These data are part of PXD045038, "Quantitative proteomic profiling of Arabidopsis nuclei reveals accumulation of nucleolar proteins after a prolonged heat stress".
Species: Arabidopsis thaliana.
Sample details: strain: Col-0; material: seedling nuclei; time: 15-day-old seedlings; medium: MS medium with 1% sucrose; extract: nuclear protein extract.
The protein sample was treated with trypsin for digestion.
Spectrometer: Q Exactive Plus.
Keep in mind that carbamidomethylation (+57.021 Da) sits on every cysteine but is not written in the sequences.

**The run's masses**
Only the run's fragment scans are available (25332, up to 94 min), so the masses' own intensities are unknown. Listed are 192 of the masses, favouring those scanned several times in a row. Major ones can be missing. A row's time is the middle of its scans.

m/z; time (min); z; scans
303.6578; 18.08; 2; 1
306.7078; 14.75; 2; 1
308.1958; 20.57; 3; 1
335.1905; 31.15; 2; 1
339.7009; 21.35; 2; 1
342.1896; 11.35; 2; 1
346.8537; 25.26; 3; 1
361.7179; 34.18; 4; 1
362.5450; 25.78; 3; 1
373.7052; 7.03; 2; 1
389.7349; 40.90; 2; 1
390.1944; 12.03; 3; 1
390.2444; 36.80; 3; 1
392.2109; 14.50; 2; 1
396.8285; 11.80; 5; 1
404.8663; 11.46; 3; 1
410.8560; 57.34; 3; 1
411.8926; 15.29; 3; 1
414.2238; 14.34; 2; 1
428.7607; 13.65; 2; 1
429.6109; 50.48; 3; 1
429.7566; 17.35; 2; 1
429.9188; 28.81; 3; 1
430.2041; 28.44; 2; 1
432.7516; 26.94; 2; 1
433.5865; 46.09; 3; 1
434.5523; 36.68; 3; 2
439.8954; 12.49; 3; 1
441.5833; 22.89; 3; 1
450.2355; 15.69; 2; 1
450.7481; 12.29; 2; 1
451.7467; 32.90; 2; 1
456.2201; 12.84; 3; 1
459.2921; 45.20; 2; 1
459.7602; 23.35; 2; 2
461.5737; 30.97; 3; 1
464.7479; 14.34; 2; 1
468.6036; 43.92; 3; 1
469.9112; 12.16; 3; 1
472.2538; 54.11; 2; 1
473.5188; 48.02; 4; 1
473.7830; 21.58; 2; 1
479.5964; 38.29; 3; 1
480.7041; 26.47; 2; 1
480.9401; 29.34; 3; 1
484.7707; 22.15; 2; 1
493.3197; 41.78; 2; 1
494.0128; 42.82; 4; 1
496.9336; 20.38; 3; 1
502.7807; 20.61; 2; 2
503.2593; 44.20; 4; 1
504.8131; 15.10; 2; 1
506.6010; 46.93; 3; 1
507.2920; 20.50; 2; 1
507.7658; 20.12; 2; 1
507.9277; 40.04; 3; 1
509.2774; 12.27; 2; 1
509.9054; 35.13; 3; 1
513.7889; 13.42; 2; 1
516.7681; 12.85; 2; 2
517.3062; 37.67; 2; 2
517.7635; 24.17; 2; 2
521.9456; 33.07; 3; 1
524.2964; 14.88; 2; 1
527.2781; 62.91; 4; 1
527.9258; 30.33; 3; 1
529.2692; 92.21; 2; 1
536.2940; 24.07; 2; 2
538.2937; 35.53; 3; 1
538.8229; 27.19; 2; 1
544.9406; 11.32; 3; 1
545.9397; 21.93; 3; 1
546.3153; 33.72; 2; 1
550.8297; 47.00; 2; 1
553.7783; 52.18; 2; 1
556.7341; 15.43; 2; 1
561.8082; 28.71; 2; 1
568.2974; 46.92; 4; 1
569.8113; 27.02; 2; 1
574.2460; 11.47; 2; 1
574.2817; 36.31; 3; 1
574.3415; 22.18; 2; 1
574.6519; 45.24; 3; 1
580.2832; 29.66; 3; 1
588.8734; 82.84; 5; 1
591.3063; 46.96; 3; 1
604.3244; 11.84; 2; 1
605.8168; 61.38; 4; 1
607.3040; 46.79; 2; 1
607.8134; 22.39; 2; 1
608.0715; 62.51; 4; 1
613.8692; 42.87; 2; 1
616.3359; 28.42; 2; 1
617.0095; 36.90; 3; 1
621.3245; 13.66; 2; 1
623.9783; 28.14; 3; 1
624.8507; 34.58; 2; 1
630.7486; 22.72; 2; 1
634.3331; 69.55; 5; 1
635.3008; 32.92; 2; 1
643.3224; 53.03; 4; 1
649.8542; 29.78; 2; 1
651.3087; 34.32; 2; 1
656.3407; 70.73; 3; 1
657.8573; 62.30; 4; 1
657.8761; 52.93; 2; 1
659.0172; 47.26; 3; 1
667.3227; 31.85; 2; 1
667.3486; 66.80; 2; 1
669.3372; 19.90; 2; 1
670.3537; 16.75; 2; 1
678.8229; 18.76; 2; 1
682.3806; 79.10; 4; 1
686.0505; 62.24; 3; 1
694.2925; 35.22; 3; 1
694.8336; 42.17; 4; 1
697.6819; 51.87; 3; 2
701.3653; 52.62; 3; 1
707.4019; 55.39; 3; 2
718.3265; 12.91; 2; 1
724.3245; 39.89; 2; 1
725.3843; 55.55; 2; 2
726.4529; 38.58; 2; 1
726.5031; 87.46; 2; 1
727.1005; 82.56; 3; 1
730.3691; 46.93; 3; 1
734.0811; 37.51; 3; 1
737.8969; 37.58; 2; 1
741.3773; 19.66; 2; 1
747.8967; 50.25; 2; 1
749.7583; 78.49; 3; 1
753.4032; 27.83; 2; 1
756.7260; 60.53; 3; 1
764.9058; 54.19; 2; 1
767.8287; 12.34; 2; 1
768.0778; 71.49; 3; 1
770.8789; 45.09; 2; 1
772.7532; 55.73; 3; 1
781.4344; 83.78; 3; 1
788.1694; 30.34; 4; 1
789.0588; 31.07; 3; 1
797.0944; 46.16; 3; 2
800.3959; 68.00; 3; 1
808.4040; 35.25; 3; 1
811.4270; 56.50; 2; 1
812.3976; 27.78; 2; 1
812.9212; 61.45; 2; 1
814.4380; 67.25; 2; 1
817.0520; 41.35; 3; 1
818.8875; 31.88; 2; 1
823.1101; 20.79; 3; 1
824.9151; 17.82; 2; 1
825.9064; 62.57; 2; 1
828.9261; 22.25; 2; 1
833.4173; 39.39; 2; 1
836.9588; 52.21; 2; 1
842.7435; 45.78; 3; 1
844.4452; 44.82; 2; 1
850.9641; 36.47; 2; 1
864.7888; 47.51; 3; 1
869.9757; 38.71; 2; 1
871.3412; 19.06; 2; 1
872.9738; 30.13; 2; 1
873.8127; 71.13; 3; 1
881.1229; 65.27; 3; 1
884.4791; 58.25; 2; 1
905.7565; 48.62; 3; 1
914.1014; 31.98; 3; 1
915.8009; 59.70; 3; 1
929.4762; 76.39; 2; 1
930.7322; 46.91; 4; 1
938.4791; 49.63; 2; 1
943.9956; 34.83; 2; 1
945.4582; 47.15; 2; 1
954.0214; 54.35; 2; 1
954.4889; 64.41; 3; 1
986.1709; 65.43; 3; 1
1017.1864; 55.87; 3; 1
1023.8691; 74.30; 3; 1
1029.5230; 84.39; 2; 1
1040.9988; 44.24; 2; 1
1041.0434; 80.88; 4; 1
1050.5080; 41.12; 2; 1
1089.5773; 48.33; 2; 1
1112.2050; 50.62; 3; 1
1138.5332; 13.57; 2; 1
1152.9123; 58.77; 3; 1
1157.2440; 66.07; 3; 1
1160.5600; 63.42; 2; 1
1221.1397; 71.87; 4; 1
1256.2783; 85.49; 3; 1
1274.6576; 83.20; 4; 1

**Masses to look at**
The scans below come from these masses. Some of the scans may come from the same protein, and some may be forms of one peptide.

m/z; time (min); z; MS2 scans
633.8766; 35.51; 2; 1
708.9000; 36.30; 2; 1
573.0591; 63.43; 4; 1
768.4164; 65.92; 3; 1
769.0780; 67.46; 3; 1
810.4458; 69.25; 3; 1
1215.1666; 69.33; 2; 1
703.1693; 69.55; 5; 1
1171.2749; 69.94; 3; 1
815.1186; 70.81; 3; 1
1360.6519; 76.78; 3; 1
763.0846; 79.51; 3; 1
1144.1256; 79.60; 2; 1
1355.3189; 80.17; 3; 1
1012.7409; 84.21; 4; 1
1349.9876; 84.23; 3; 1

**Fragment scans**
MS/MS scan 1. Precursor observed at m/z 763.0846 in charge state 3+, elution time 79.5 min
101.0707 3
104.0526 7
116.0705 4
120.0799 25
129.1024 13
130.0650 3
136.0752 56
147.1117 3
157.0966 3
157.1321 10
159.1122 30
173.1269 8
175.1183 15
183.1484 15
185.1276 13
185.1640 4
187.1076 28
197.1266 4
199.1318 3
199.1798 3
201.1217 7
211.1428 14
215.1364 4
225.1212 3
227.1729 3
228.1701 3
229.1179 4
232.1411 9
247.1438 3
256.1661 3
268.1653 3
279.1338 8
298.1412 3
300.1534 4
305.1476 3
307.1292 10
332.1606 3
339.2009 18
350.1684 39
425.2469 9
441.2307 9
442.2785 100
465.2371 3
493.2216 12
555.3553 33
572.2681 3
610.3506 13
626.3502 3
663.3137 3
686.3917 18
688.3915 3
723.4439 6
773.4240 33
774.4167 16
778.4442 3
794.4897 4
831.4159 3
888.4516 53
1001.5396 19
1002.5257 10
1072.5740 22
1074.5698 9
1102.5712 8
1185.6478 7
Annotated peaks: 175.12 is y1 | 232.14 is y2 | 442.28 is y4 | 555.36 is y5 | 686.39 is y6 | 773.42 is y7 | 888.45 is y8 | 1001.54 is y9 | 1072.57 is y10 | 1185.65 is y11 | 187.11 is b2 | 350.17 is b3 | 493.22 is b4 | 831.42 is b7 | 1102.57 is b10 | 425.25 is y4-NH3 | 332.16 is b3-H2O | 572.27 is b5-H2O | 159.11 is a2 | 1074.57 is a10 | 157.13 is internal IA-CO | 183.15 is internal PL-CO | 185.13 is internal IA | 199.18 is internal LI-CO | 201.12 is internal ID-CO | 211.14 is internal PL | 227.17 is internal LI | 229.12 is internal ID | 268.17 is internal PIG | 279.13 is internal YE[Methyl]-CO | 300.15 is internal AID | 307.13 is internal YE[Methyl] | 339.20 is internal PLQ | 610.35 is internal PLQTGL | 101.07 is imm(Q) | 104.05 is imm(M) | 136.08 is imm(Y)
Leading candidate: SVYE[Methyl]PLQTGLIAIDSMIPIGR, probability 90%
From: ATP synthase subunit alpha, chloroplastic (atpA, P56757)

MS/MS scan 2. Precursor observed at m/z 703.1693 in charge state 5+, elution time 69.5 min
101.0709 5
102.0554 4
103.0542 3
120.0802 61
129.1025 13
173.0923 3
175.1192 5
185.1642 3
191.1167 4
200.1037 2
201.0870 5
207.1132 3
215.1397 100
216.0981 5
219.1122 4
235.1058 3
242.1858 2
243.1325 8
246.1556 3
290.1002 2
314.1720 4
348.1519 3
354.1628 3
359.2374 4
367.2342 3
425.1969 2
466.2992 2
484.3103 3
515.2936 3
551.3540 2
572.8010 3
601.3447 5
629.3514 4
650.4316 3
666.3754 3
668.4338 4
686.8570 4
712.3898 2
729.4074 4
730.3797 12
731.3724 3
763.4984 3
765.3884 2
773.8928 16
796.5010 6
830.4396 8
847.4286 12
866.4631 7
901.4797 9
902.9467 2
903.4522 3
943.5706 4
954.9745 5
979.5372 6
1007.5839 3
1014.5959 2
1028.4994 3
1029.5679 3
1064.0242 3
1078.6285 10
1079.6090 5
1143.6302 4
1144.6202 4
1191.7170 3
Annotated peaks: 175.12 is y1 | 246.16 is y2 | 359.24 is y3 | 601.34 is y5 | 729.41 is y6 | 830.44 is y7 | 901.48 is y8 | 1029.57 is y9 | 515.29 is y9 2+ | 1144.62 is y10 | 572.80 is y10 2+ | 629.35 is y11 2+ | 686.86 is y12 2+ | 730.38 is y13 2+ | 773.89 is y14 2+ | 847.43 is y15 2+ | 954.97 is y17 2+ | 1028.50 is y18 2+ | 1064.02 is y19 2+ | 242.19 is b2 | 484.31 is b4 | 668.43 is b6 | 796.50 is b7 | 943.57 is b8 | 1014.60 is b9 | 1143.63 is b10 | 765.39 is y14-NH3 2+ | 902.95 is y16-NH3 2+ | 466.30 is b4-H2O | 650.43 is b6-H2O | 173.09 is internal AT | 191.12 is internal FA-CO | 200.10 is internal AQ | 201.09 is internal AE | 207.11 is internal FS-CO | 215.14 is internal LE-CO | 216.10 is internal SQ | 219.11 is internal FA | 235.11 is internal FS | 243.13 is internal LE | 290.10 is internal SSD | 314.17 is internal ELA | 348.15 is internal FAE | 101.07 is imm(Q) | 102.06 is imm(E) | 120.08 is imm(F) | 903.45 is y16-NH3 2+ iso1
Leading candidate: LKLELAQFAELEAFSQFSSDLDKATQNQLAR, probability 99%
From: ATP synthase subunit alpha, chloroplastic (atpA, P56757)

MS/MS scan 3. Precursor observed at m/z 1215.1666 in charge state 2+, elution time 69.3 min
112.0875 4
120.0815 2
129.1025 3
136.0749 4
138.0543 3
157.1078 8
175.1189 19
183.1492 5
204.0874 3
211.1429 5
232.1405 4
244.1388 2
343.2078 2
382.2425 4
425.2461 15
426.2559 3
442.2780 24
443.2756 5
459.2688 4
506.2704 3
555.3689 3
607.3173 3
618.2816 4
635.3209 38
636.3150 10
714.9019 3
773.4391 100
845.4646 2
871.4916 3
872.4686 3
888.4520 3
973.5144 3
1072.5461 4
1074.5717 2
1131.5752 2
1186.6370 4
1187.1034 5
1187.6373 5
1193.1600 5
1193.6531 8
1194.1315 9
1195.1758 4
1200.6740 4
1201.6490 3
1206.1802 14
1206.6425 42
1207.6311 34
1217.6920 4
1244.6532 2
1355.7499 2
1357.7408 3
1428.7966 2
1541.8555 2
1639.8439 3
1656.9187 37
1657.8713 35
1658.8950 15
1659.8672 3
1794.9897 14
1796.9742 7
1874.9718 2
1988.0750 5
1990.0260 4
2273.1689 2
Against scan 1, the neutral mass is about 142.09 Da heavier. Shared peaks include that scan's y1, y2, y4, y5, y7 and y8. Shifted by that mass: scan 1's b4 to 635.32 (b5 here), b7 to 973.51 (b8 here), b10 to 1244.65 (b11 here).
Annotated peaks: 175.12 is y1 | 232.14 is y2 | 442.28 is y4 | 555.37 is y5 | 773.44 is y7 | 888.45 is y8 | 1355.75 is y13 | 1794.99 is y17 | 244.14 is b2 | 343.21 is b3 | 506.27 is b4 | 635.32 is b5 | 845.46 is b7 | 973.51 is b8 | 1074.57 is b9 | 1131.58 is b10 | 1244.65 is b11 | 1357.74 is b12 | 1428.80 is b13 | 714.90 is b13 2+ | 1541.86 is b14 | 1656.92 is b15 | 872.47 is b16 2+ | 1874.97 is b17 | 1988.08 is b18 | 157.11 is y1-H2O | 425.25 is y4-NH3 | 618.28 is b5-NH3 | 1639.84 is b15-NH3 | 607.32 is a5 | 1206.18 is parent-H2O 2+ | 1206.64 is parent-NH3 2+ | 183.15 is internal PL-CO | 211.14 is internal PL | 112.09 is imm(R-NH3) | 136.07 is imm(Y)
Leading candidate: RSVYEPLQTGLIAIDSMIPIGR, probability 99%
From: ATP synthase subunit alpha, chloroplastic (atpA, P56757)

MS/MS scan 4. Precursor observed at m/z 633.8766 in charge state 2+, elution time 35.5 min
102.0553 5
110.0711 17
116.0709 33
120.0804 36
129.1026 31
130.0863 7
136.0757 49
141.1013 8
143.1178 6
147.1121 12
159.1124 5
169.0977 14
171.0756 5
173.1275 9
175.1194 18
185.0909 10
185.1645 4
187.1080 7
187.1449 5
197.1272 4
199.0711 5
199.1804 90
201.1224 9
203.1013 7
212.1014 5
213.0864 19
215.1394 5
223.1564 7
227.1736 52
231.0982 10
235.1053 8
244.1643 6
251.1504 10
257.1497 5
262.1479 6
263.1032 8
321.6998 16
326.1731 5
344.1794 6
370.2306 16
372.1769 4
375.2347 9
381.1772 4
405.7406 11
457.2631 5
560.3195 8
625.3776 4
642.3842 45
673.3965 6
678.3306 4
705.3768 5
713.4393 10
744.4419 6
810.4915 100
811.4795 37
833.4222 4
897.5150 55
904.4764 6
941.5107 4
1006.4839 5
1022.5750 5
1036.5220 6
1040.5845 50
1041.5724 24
Annotated peaks: 175.12 is y1 | 262.15 is y2 | 375.23 is y3 | 642.38 is y6 | 321.70 is y6 2+ | 713.44 is y7 | 810.49 is y8 | 405.74 is y8 2+ | 897.52 is y9 | 1040.58 is y10 | 227.17 is b2 | 370.23 is b3 | 457.26 is b4 | 625.38 is y6-NH3 | 1022.58 is y10-H2O | 199.18 is a2 | 141.10 is internal PA-CO | 169.10 is internal PA | 173.13 is internal IS-CO | 185.09 is internal SP | 201.12 is internal IS | 203.10 is internal E[Methyl]S-CO | 213.09 is internal E[Methyl]S-H2O | 231.10 is internal E[Methyl]S | 257.15 is internal IE[Methyl] | 326.17 is internal IE[Methyl]S-H2O | 344.18 is internal IE[Methyl]S
Leading candidate: LIE[Methyl]SPAPGIISR, probability 90%
From: ATP synthase subunit alpha, chloroplastic (atpA, P56757)

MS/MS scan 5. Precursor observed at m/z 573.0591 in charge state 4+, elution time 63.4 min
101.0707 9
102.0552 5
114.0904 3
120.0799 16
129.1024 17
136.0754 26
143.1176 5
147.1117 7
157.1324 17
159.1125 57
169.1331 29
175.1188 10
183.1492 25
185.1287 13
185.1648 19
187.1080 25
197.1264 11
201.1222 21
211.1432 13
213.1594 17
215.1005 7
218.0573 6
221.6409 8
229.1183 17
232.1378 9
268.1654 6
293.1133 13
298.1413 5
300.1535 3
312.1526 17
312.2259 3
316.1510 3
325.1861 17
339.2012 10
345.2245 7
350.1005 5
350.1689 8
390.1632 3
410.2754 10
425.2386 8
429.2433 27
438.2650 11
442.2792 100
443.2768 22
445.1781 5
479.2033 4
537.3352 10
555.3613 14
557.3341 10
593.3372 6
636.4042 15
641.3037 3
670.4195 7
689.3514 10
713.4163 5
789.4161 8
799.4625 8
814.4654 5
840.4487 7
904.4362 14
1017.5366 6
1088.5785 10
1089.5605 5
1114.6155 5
Compared with scan 1, the neutral mass is about 1.98 Da heavier. Shared peaks include scan 1's b2, b3, y1, y2, y4 and y5.
Annotated peaks: 175.12 is y1 | 232.14 is y2 | 345.22 is y3 | 442.28 is y4 | 221.64 is y4 2+ | 555.36 is y5 | 789.42 is y7 | 1017.54 is y9 | 187.11 is b2 | 350.17 is b3 | 689.35 is b6 | 1088.58 is b10 | 159.11 is a2 | 268.17 is internal PIG | 298.14 is internal IDS-H2O | 300.15 is internal AID | 316.15 is internal IDS | 339.20 is internal PLQ | 350.10 is internal DSM[Oxidation] | 390.16 is internal YEP | 101.07 is imm(Q) | 102.06 is imm(E) | 136.08 is imm(Y)
Leading candidate: SVYEPLQTGLIAIDSM[Oxidation]IPIGR, probability 99%
From: ATP synthase subunit alpha, chloroplastic (atpA, P56757)

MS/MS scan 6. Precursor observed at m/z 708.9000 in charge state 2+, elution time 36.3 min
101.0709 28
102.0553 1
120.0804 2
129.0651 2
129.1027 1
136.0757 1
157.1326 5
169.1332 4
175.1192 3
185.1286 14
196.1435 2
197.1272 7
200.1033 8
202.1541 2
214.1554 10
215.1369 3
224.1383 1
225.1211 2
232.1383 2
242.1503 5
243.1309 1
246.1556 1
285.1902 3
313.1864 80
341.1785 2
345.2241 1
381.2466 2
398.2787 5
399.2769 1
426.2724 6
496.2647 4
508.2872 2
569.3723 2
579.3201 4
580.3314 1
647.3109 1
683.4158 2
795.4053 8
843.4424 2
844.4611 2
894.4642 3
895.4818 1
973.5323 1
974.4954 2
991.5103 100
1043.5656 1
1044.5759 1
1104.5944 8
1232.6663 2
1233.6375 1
Annotated peaks: 175.12 is y1 | 232.14 is y2 | 345.22 is y3 | 508.29 is y4 | 579.32 is y5 | 795.41 is y7 | 894.46 is y8 | 991.51 is y9 | 496.26 is y9 2+ | 1104.59 is y10 | 1232.67 is y11 | 185.13 is b2 | 313.19 is b3 | 426.27 is b4 | 974.50 is y9-NH3 | 157.13 is a2 | 285.19 is a3 | 398.28 is a4 | 169.13 is internal PV-CO | 197.13 is internal PV | 200.10 is internal AQ | 214.16 is internal QI-CO | 242.15 is internal QI | 101.07 is imm(Q) | 102.06 is imm(E) | 136.08 is imm(Y)
Leading candidate: IAQIPVSEAYLGR, probability 99%
From: ATP synthase subunit alpha, chloroplastic (atpA, P56757)

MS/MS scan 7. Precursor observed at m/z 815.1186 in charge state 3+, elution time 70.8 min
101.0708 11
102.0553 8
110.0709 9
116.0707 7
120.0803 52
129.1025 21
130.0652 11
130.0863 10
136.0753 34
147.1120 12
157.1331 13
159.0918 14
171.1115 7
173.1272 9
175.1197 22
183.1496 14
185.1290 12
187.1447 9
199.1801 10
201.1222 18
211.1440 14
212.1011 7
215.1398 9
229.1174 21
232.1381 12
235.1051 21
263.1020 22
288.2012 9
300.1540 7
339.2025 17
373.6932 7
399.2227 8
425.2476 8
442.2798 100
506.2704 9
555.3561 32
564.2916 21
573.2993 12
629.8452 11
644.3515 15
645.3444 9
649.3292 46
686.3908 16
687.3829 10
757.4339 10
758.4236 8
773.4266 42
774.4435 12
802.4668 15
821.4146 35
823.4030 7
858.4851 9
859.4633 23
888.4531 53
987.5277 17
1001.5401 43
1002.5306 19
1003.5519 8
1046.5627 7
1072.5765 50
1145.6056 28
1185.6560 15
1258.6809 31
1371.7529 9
Compared with scan 3, the neutral mass is about 14.02 Da heavier. Shared peaks include scan 3's b4, y1, y2, y4, y5, y7 and y8. Moved by the same mass: that scan's b5 to 649.33, b7 to 859.46, b8 to 987.53, b10 to 1145.61, b11 to 1258.68.
Annotated peaks: 175.12 is y1 | 232.14 is y2 | 442.28 is y4 | 555.36 is y5 | 686.39 is y6 | 773.43 is y7 | 888.45 is y8 | 1001.54 is y9 | 1072.58 is y10 | 1185.66 is y11 | 506.27 is b4 | 649.33 is b5 | 373.69 is b6 2+ | 859.46 is b7 | 987.53 is b8 | 1145.61 is b10 | 573.30 is b10 2+ | 1258.68 is b11 | 629.85 is b11 2+ | 1371.75 is b12 | 425.25 is y4-NH3 | 564.29 is b10-H2O 2+ | 157.13 is internal IA-CO | 171.11 is internal GL | 183.15 is internal PL-CO | 185.13 is internal IA | 201.12 is internal ID-CO | 211.14 is internal PL | 229.12 is internal ID | 300.15 is internal AID | 339.20 is internal PLQ | 101.07 is imm(Q) | 136.08 is imm(Y)
Leading candidate: RSVYE[Methyl]PLQTGLIAIDSMIPIGR, probability 90%
From: ATP synthase subunit alpha, chloroplastic (atpA, P56757)

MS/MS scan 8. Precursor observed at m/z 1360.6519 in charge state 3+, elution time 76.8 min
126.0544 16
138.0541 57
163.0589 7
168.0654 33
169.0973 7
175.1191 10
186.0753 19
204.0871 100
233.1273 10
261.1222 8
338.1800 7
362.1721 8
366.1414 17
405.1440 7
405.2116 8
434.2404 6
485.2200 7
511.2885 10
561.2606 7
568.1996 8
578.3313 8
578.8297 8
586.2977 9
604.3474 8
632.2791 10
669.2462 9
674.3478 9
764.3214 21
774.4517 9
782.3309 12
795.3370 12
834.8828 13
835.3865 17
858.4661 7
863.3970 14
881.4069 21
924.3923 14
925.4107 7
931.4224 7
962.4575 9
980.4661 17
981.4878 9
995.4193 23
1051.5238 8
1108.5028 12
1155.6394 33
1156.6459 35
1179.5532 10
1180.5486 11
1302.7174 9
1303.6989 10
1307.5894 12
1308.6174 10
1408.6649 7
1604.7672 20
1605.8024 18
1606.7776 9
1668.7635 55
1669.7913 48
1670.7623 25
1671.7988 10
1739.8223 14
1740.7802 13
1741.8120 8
Annotated peaks: 175.12 is y1 | 338.18 is y2 | 485.22 is y3 | 632.28 is y4 | 795.34 is y5 | 924.39 is y6 | 995.42 is y7 | 1108.50 is y8 | 1179.55 is y9 | 1307.59 is y11 | 1408.66 is y12 | 1668.76 is y14 | 834.88 is y14 2+ | 1739.82 is y15 | 405.14 is b4 | 568.20 is b5 | 669.25 is b6 | 782.33 is b7 | 881.41 is b8 | 980.47 is b9 | 1051.52 is b10 | 1180.55 is b11 | 931.42 is y7-CH4SO | 1604.77 is y14-CH4SO | 764.32 is b7-H2O | 863.40 is b8-H2O | 962.46 is b9-H2O | 405.21 is internal LQY | 561.26 is internal PYTGAA | 674.35 is internal PATLQY | 835.39 is y14 2+ iso1
Leading candidate: GAM[Oxidation]EYTIVVAETADSPATLQYLAPYTGAALAEYFM[Oxidation]YR, probability 99%
From: ATP synthase subunit alpha, chloroplastic (atpA, P56757)

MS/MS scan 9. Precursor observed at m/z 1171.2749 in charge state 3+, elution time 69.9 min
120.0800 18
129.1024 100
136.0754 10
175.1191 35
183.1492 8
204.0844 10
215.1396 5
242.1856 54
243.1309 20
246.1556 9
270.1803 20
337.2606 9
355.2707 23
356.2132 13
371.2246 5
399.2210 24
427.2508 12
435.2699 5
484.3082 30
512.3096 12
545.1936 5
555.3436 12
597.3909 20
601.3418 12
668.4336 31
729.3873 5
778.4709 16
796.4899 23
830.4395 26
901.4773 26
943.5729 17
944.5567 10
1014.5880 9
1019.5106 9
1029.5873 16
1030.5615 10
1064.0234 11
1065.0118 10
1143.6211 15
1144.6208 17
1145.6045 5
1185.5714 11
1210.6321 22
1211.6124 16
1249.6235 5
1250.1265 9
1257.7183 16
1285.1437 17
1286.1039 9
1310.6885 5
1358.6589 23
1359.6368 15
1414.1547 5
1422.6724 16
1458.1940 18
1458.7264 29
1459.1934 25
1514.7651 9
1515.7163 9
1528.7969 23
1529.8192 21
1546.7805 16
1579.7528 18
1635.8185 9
Same neutral mass as scan 2, at another charge and at about the same time. Shared peaks include that scan's y1, y2, y5, y7, y8, y9, y10 and y19 2+.
Annotated peaks: 175.12 is y1 | 246.16 is y2 | 601.34 is y5 | 729.39 is y6 | 830.44 is y7 | 901.48 is y8 | 1029.59 is y9 | 1144.62 is y10 | 1546.78 is y14 | 1064.02 is y19 2+ | 1249.62 is y22 2+ | 1285.14 is y23 2+ | 1358.66 is y24 2+ | 1422.67 is y25 2+ | 1458.19 is y26 2+ | 1514.77 is y27 2+ | 1635.82 is y29 2+ | 242.19 is b2 | 355.27 is b3 | 484.31 is b4 | 597.39 is b5 | 668.43 is b6 | 796.49 is b7 | 943.57 is b8 | 1014.59 is b9 | 1143.62 is b10 | 1528.80 is y14-H2O | 1019.51 is y18-H2O 2+ | 1414.15 is y25-NH3 2+ | 337.26 is b3-H2O | 778.47 is b7-H2O | 215.14 is internal LE-CO | 243.13 is internal LE | 427.25 is internal LELA | 120.08 is imm(F) | 1250.13 is y22 2+ iso1
Leading candidate: LKLELAQFAELEAFSQFSSDLDKATQNQLAR, probability 99%
From: ATP synthase subunit alpha, chloroplastic (atpA, P56757)

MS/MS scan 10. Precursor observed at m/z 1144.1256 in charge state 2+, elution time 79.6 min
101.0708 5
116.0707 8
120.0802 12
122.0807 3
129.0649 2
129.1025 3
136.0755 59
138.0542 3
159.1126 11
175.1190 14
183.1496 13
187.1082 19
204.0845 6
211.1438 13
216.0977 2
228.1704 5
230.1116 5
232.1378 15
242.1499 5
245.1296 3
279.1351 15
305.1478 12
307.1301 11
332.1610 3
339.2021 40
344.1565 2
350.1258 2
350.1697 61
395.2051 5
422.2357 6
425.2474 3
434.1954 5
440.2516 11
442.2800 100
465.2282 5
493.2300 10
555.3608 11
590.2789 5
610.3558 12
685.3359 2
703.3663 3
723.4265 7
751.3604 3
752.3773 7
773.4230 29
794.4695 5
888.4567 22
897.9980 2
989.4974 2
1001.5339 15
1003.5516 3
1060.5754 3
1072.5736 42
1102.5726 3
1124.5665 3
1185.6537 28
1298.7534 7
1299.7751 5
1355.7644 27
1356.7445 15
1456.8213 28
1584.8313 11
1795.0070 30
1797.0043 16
The same neutral mass as scan 1, at another charge and at about the same time. Recurring here: that scan's y2, y4, y5, y7, y8, y9, y10 and y11.
Annotated peaks: 175.12 is y1 | 232.14 is y2 | 442.28 is y4 | 555.36 is y5 | 773.42 is y7 | 888.46 is y8 | 1001.53 is y9 | 1072.57 is y10 | 1185.65 is y11 | 1298.75 is y12 | 1355.76 is y13 | 1456.82 is y14 | 1795.01 is y17 | 898.00 is y17 2+ | 187.11 is b2 | 350.17 is b3 | 493.23 is b4 | 590.28 is b5 | 703.37 is b6 | 989.50 is b9 | 1102.57 is b10 | 425.25 is y4-NH3 | 332.16 is b3-H2O | 1584.83 is b15-NH3 | 159.11 is a2 | 183.15 is internal PL-CO | 211.14 is internal PL | 230.11 is internal QT | 242.15 is internal LQ | 245.13 is internal MI | 279.14 is internal YE[Methyl]-CO | 307.13 is internal YE[Methyl] | 339.20 is internal PLQ | 440.25 is internal PLQT | 610.36 is internal PLQTGL | 101.07 is imm(Q) | 136.08 is imm(Y)
Leading candidate: SVYE[Methyl]PLQTGLIAIDSMIPIGR, probability 90%
From: ATP synthase subunit alpha, chloroplastic (atpA, P56757)

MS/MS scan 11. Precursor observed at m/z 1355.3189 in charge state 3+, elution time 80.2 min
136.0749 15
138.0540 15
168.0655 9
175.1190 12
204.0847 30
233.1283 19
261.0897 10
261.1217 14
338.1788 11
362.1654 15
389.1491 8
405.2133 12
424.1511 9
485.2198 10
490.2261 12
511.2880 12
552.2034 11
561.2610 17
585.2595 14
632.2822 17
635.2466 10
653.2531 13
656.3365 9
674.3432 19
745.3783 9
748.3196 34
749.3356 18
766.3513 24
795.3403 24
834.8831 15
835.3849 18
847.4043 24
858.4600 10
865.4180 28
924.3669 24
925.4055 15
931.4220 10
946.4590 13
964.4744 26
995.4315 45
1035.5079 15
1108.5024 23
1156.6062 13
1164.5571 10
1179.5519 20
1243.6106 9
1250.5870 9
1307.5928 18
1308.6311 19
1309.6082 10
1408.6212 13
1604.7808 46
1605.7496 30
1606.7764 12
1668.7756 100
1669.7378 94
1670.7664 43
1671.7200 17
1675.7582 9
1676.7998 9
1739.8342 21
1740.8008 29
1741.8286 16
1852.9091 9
Compared with scan 8, this peptide measures about 16.00 Da lighter. Recurring here: that scan's y5, y7, y8, y9, y11, y14, y14 2+ and y15. Shifted by that mass: scan 8's b4 to 389.15, b5 to 552.20, b6 to 653.25, b8 to 865.42, b9 to 964.47.
Annotated peaks: 175.12 is y1 | 338.18 is y2 | 485.22 is y3 | 632.28 is y4 | 795.34 is y5 | 995.43 is y7 | 1108.50 is y8 | 1179.55 is y9 | 1250.59 is y10 | 1307.59 is y11 | 1668.78 is y14 | 834.88 is y14 2+ | 1739.83 is y15 | 1852.91 is y16 | 389.15 is b4 | 552.20 is b5 | 653.25 is b6 | 766.35 is b7 | 865.42 is b8 | 964.47 is b9 | 1035.51 is b10 | 1164.56 is b11 | 1243.61 is y11-CH4SO | 1604.78 is y14-CH4SO | 635.25 is b6-H2O | 748.32 is b7-H2O | 847.40 is b8-H2O | 946.46 is b9-H2O | 233.13 is internal PY-CO | 261.09 is internal ME | 261.12 is internal PY | 405.21 is internal LQY | 424.15 is internal MEY | 490.23 is internal PYTGA | 511.29 is internal PATLQ | 136.07 is imm(Y) | 835.38 is y14 2+ iso1
Leading candidate: GAMEYTIVVAETADSPATLQYLAPYTGAALAEYFM[Oxidation]YR, probability 99%
From: ATP synthase subunit alpha, chloroplastic (atpA, P56757)

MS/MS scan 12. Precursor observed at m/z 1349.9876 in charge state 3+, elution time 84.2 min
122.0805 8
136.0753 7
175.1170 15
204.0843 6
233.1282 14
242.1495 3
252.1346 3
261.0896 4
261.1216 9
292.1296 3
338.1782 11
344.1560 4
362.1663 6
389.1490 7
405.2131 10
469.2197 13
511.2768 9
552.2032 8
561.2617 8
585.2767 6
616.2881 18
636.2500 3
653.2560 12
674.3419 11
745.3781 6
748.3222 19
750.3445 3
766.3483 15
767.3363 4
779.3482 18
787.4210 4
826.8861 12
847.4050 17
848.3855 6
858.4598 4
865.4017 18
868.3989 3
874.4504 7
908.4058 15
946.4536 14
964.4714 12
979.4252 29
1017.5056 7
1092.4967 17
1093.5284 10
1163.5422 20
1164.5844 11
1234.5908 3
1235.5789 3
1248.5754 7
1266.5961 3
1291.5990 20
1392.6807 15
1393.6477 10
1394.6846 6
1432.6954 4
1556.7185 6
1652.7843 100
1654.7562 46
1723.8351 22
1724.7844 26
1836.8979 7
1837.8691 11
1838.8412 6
Compared with scan 11, this peptide measures about 15.99 Da lighter. Recurring here: scan 11's b4, b5, b6, b7, b8, b9, y1 and y2. Shifted by that mass: scan 11's y3 to 469.22, y4 to 616.29, y5 to 779.35, y7 to 979.43, y8 to 1092.50.
Annotated peaks: 175.12 is y1 | 338.18 is y2 | 469.22 is y3 | 616.29 is y4 | 779.35 is y5 | 908.41 is y6 | 979.43 is y7 | 1092.50 is y8 | 1163.54 is y9 | 1234.59 is y10 | 1291.60 is y11 | 1392.68 is y12 | 1652.78 is y14 | 826.89 is y14 2+ | 1723.84 is y15 | 1836.90 is y16 | 389.15 is b4 | 552.20 is b5 | 653.26 is b6 | 766.35 is b7 | 865.40 is b8 | 964.47 is b9 | 748.32 is b7-H2O | 847.41 is b8-H2O | 946.45 is b9-H2O | 1017.51 is b10-H2O | 233.13 is internal PY-CO | 242.15 is internal LQ | 261.09 is internal ME | 261.12 is internal PY | 292.13 is internal QY | 344.16 is internal PYT-H2O | 362.17 is internal PYT | 405.21 is internal LQY | 561.26 is internal PYTGAA | 674.34 is internal PATLQY | 136.08 is imm(Y)
Leading candidate: GAMEYTIVVAETADSPATLQYLAPYTGAALAEYFMYR, probability 99%
From: ATP synthase subunit alpha, chloroplastic (atpA, P56757)

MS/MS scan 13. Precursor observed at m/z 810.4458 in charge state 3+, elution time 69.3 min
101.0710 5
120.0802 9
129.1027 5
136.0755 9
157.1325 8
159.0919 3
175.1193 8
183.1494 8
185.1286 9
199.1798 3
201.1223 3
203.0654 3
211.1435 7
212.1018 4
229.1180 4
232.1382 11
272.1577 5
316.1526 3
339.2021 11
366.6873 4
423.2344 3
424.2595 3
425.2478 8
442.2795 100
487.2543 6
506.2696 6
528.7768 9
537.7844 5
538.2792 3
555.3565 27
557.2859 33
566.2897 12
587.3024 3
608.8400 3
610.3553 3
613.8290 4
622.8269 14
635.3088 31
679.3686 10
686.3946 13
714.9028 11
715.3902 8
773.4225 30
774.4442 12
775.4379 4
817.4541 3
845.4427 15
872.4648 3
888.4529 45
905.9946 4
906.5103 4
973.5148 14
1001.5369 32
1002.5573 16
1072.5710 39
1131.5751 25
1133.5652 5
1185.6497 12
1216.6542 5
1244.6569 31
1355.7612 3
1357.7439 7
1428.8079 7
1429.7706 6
The same neutral mass as scan 3, at another charge and at about the same time. The peaks in common include scan 3's b16 2+, y1, y2, y4, y5, y7, y8 and y13.
Annotated peaks: 175.12 is y1 | 232.14 is y2 | 442.28 is y4 | 555.36 is y5 | 686.39 is y6 | 773.42 is y7 | 888.45 is y8 | 1001.54 is y9 | 1072.57 is y10 | 1185.65 is y11 | 1355.76 is y13 | 506.27 is b4 | 635.31 is b5 | 366.69 is b6 2+ | 845.44 is b7 | 423.23 is b7 2+ | 973.51 is b8 | 487.25 is b8 2+ | 537.78 is b9 2+ | 1131.58 is b10 | 566.29 is b10 2+ | 1244.66 is b11 | 622.83 is b11 2+ | 1357.74 is b12 | 679.37 is b12 2+ | 1428.81 is b13 | 714.90 is b13 2+ | 872.46 is b16 2+ | 425.25 is y4-NH3 | 528.78 is b9-H2O 2+ | 557.29 is b10-H2O 2+ | 613.83 is b11-H2O 2+ | 817.45 is a7 | 1216.65 is a11 | 157.13 is internal IA-CO | 183.15 is internal PL-CO | 185.13 is internal IA | 201.12 is internal ID-CO | 203.07 is internal DS | 211.14 is internal PL | 229.12 is internal ID | 272.16 is internal TGL | 339.20 is internal PLQ | 610.36 is internal PLQTGL | 101.07 is imm(Q) | 136.08 is imm(Y)
Leading candidate: RSVYEPLQTGLIAIDSMIPIGR, probability 99%
From: ATP synthase subunit alpha, chloroplastic (atpA, P56757)

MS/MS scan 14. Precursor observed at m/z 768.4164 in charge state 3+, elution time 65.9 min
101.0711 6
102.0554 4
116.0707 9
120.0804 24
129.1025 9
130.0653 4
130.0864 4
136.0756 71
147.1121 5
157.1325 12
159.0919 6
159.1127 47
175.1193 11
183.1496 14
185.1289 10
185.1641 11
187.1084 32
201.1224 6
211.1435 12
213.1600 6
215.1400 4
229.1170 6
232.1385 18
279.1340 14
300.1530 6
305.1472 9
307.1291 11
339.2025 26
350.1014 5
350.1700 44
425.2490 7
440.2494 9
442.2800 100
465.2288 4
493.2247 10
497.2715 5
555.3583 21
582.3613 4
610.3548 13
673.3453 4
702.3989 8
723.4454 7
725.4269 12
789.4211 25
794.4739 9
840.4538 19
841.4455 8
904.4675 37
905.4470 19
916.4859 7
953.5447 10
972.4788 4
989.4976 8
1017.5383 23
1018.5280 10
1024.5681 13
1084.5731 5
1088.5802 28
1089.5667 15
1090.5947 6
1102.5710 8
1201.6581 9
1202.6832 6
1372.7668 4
Relative to scan 5, this peptide measures about 14.02 Da heavier. The peaks in common include scan 5's b2, b3, y1, y2, y4, y5, y7 and y9.
Annotated peaks: 175.12 is y1 | 232.14 is y2 | 442.28 is y4 | 555.36 is y5 | 702.40 is y6 | 789.42 is y7 | 904.47 is y8 | 1017.54 is y9 | 1088.58 is y10 | 1201.66 is y11 | 187.11 is b2 | 350.17 is b3 | 493.22 is b4 | 989.50 is b9 | 1102.57 is b10 | 425.25 is y4-NH3 | 725.43 is y7-CH4SO | 840.45 is y8-CH4SO | 953.54 is y9-CH4SO | 972.48 is b9-NH3 | 1084.57 is b10-H2O | 159.11 is a2 | 157.13 is internal IA-CO | 183.15 is internal PL-CO | 185.13 is internal IA | 201.12 is internal ID-CO | 211.14 is internal PL | 229.12 is internal ID | 279.13 is internal YE[Methyl]-CO | 300.15 is internal AID | 307.13 is internal YE[Methyl] | 339.20 is internal PLQ | 350.10 is internal DSM[Oxidation] | 440.25 is internal PLQT | 497.27 is internal PLQTG | 610.35 is internal PLQTGL | 101.07 is imm(Q) | 136.08 is imm(Y)
Leading candidate: SVYE[Methyl]PLQTGLIAIDSM[Oxidation]IPIGR, probability 90%
From: ATP synthase subunit alpha, chloroplastic (atpA, P56757)

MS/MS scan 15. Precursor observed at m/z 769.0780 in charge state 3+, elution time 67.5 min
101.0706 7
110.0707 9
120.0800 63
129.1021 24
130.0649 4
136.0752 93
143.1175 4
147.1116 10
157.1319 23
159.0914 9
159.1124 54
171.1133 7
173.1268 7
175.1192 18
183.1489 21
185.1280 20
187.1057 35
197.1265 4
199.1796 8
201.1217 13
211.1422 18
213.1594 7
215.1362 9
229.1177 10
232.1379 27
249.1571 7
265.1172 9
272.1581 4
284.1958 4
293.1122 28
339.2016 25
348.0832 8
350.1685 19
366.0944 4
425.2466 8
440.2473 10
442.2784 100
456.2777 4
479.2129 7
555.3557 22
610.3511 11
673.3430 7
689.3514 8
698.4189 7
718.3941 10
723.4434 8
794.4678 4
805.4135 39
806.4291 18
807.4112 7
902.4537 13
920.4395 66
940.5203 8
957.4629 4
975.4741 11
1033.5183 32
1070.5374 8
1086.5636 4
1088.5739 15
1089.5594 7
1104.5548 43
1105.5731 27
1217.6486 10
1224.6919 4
Against scan 5, this peptide measures about 16.00 Da heavier. Shared peaks include scan 5's b2, b3, b6, b10, y1, y2, y4 and y5. Moved by the same mass: that scan's y7 to 805.41, y9 to 1033.52.
Annotated peaks: 175.12 is y1 | 232.14 is y2 | 442.28 is y4 | 555.36 is y5 | 718.39 is y6 | 805.41 is y7 | 920.44 is y8 | 1033.52 is y9 | 1104.55 is y10 | 1217.65 is y11 | 187.11 is b2 | 350.17 is b3 | 479.21 is b4 | 689.35 is b6 | 975.47 is b9 | 1088.57 is b10 | 425.25 is y4-NH3 | 902.45 is y8-H2O | 1086.56 is y10-H2O | 957.46 is b9-H2O | 1070.54 is b10-H2O | 159.11 is a2 | 143.12 is internal GL-CO | 157.13 is internal IA-CO | 171.11 is internal GL | 183.15 is internal PL-CO | 185.13 is internal IA | 201.12 is internal ID-CO | 211.14 is internal PL | 229.12 is internal ID | 265.12 is internal YE-CO | 272.16 is internal TGL | 284.20 is internal GLI | 293.11 is internal YE | 339.20 is internal PLQ | 348.08 is internal DSM[Dioxidation]-H2O | 366.09 is internal DSM[Dioxidation] | 440.25 is internal PLQT | 610.35 is internal PLQTGL | 101.07 is imm(Q) | 136.08 is imm(Y)
Leading candidate: SVYEPLQTGLIAIDSM[Dioxidation]IPIGR, probability 90%
From: ATP synthase subunit alpha, chloroplastic (atpA, P56757)

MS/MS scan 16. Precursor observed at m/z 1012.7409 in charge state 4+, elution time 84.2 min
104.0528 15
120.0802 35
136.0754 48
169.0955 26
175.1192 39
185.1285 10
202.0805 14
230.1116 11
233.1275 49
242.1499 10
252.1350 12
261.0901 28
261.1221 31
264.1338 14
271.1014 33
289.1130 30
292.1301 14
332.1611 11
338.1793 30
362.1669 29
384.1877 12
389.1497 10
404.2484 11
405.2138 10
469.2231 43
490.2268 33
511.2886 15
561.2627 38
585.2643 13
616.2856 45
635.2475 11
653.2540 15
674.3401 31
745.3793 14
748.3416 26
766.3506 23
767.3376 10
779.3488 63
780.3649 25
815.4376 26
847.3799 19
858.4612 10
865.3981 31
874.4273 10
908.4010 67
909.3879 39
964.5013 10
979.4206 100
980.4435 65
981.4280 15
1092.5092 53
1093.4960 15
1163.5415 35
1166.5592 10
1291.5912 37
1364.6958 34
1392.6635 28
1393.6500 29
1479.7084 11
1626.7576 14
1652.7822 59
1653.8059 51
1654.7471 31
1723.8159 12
The same neutral mass as scan 12, in a different charge state and at about the same time. The peaks in common include scan 12's y6, y7, y8, y9, y11, y12, y14 and y15.
Annotated peaks: 175.12 is y1 | 338.18 is y2 | 469.22 is y3 | 616.29 is y4 | 779.35 is y5 | 908.40 is y6 | 979.42 is y7 | 490.23 is y7 2+ | 1092.51 is y8 | 1163.54 is y9 | 1291.59 is y11 | 1392.66 is y12 | 1652.78 is y14 | 1723.82 is y15 | 389.15 is b4 | 653.25 is b6 | 766.35 is b7 | 865.40 is b8 | 635.25 is b6-H2O | 748.34 is b7-H2O | 169.10 is internal PA | 185.13 is internal LA | 230.11 is internal TGA | 233.13 is internal PY-CO | 242.15 is internal LQ | 261.09 is internal ME | 261.12 is internal PY | 264.13 is internal QY-CO | 292.13 is internal QY | 332.16 is internal APY | 362.17 is internal PYT | 405.21 is internal LQY | 511.29 is internal PATLQ | 561.26 is internal PYTGAA | 104.05 is imm(M) | 120.08 is imm(F) | 136.08 is imm(Y)
Leading candidate: GAMEYTIVVAETADSPATLQYLAPYTGAALAEYFMYR, probability 90%
From: ATP synthase subunit alpha, chloroplastic (atpA, P56757)

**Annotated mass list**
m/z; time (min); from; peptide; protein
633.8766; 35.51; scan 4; LIE[Methyl]SPAPGIISR; atpA
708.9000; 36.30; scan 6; IAQIPVSEAYLGR; atpA
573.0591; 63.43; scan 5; SVYEPLQTGLIAIDSM[Oxidation]IPIGR; atpA
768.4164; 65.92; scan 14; SVYE[Methyl]PLQTGLIAIDSM[Oxidation]IPIGR; atpA
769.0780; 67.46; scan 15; SVYEPLQTGLIAIDSM[Dioxidation]IPIGR; atpA
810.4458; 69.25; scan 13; RSVYEPLQTGLIAIDSMIPIGR; atpA
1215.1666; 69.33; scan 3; RSVYEPLQTGLIAIDSMIPIGR; atpA
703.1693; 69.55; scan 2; LKLELAQFAELEAFSQFSSDLDKATQNQLAR; atpA
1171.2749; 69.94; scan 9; LKLELAQFAELEAFSQFSSDLDKATQNQLAR; atpA
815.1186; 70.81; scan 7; RSVYE[Methyl]PLQTGLIAIDSMIPIGR; atpA
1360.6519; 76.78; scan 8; GAM[Oxidation]EYTIVVAETADSPATLQYLAPYTGAALAEYFM[Oxidation]YR; atpA
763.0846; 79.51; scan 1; SVYE[Methyl]PLQTGLIAIDSMIPIGR; atpA
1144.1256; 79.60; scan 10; SVYE[Methyl]PLQTGLIAIDSMIPIGR; atpA
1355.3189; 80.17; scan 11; GAMEYTIVVAETADSPATLQYLAPYTGAALAEYFM[Oxidation]YR; atpA
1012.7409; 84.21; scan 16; GAMEYTIVVAETADSPATLQYLAPYTGAALAEYFMYR; atpA
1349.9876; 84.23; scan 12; GAMEYTIVVAETADSPATLQYLAPYTGAALAEYFMYR; atpA

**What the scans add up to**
- Scans 1, 2, 3, 4, 5, 6, 7, 8, 9, 10, 11, 12, 13, 14, 15 and 16: 6 peptides of ATP synthase subunit alpha, chloroplastic (atpA, P56757). These scans cover residues 95-107, 129-162, 217-253 and 383-413 of its 507 residues.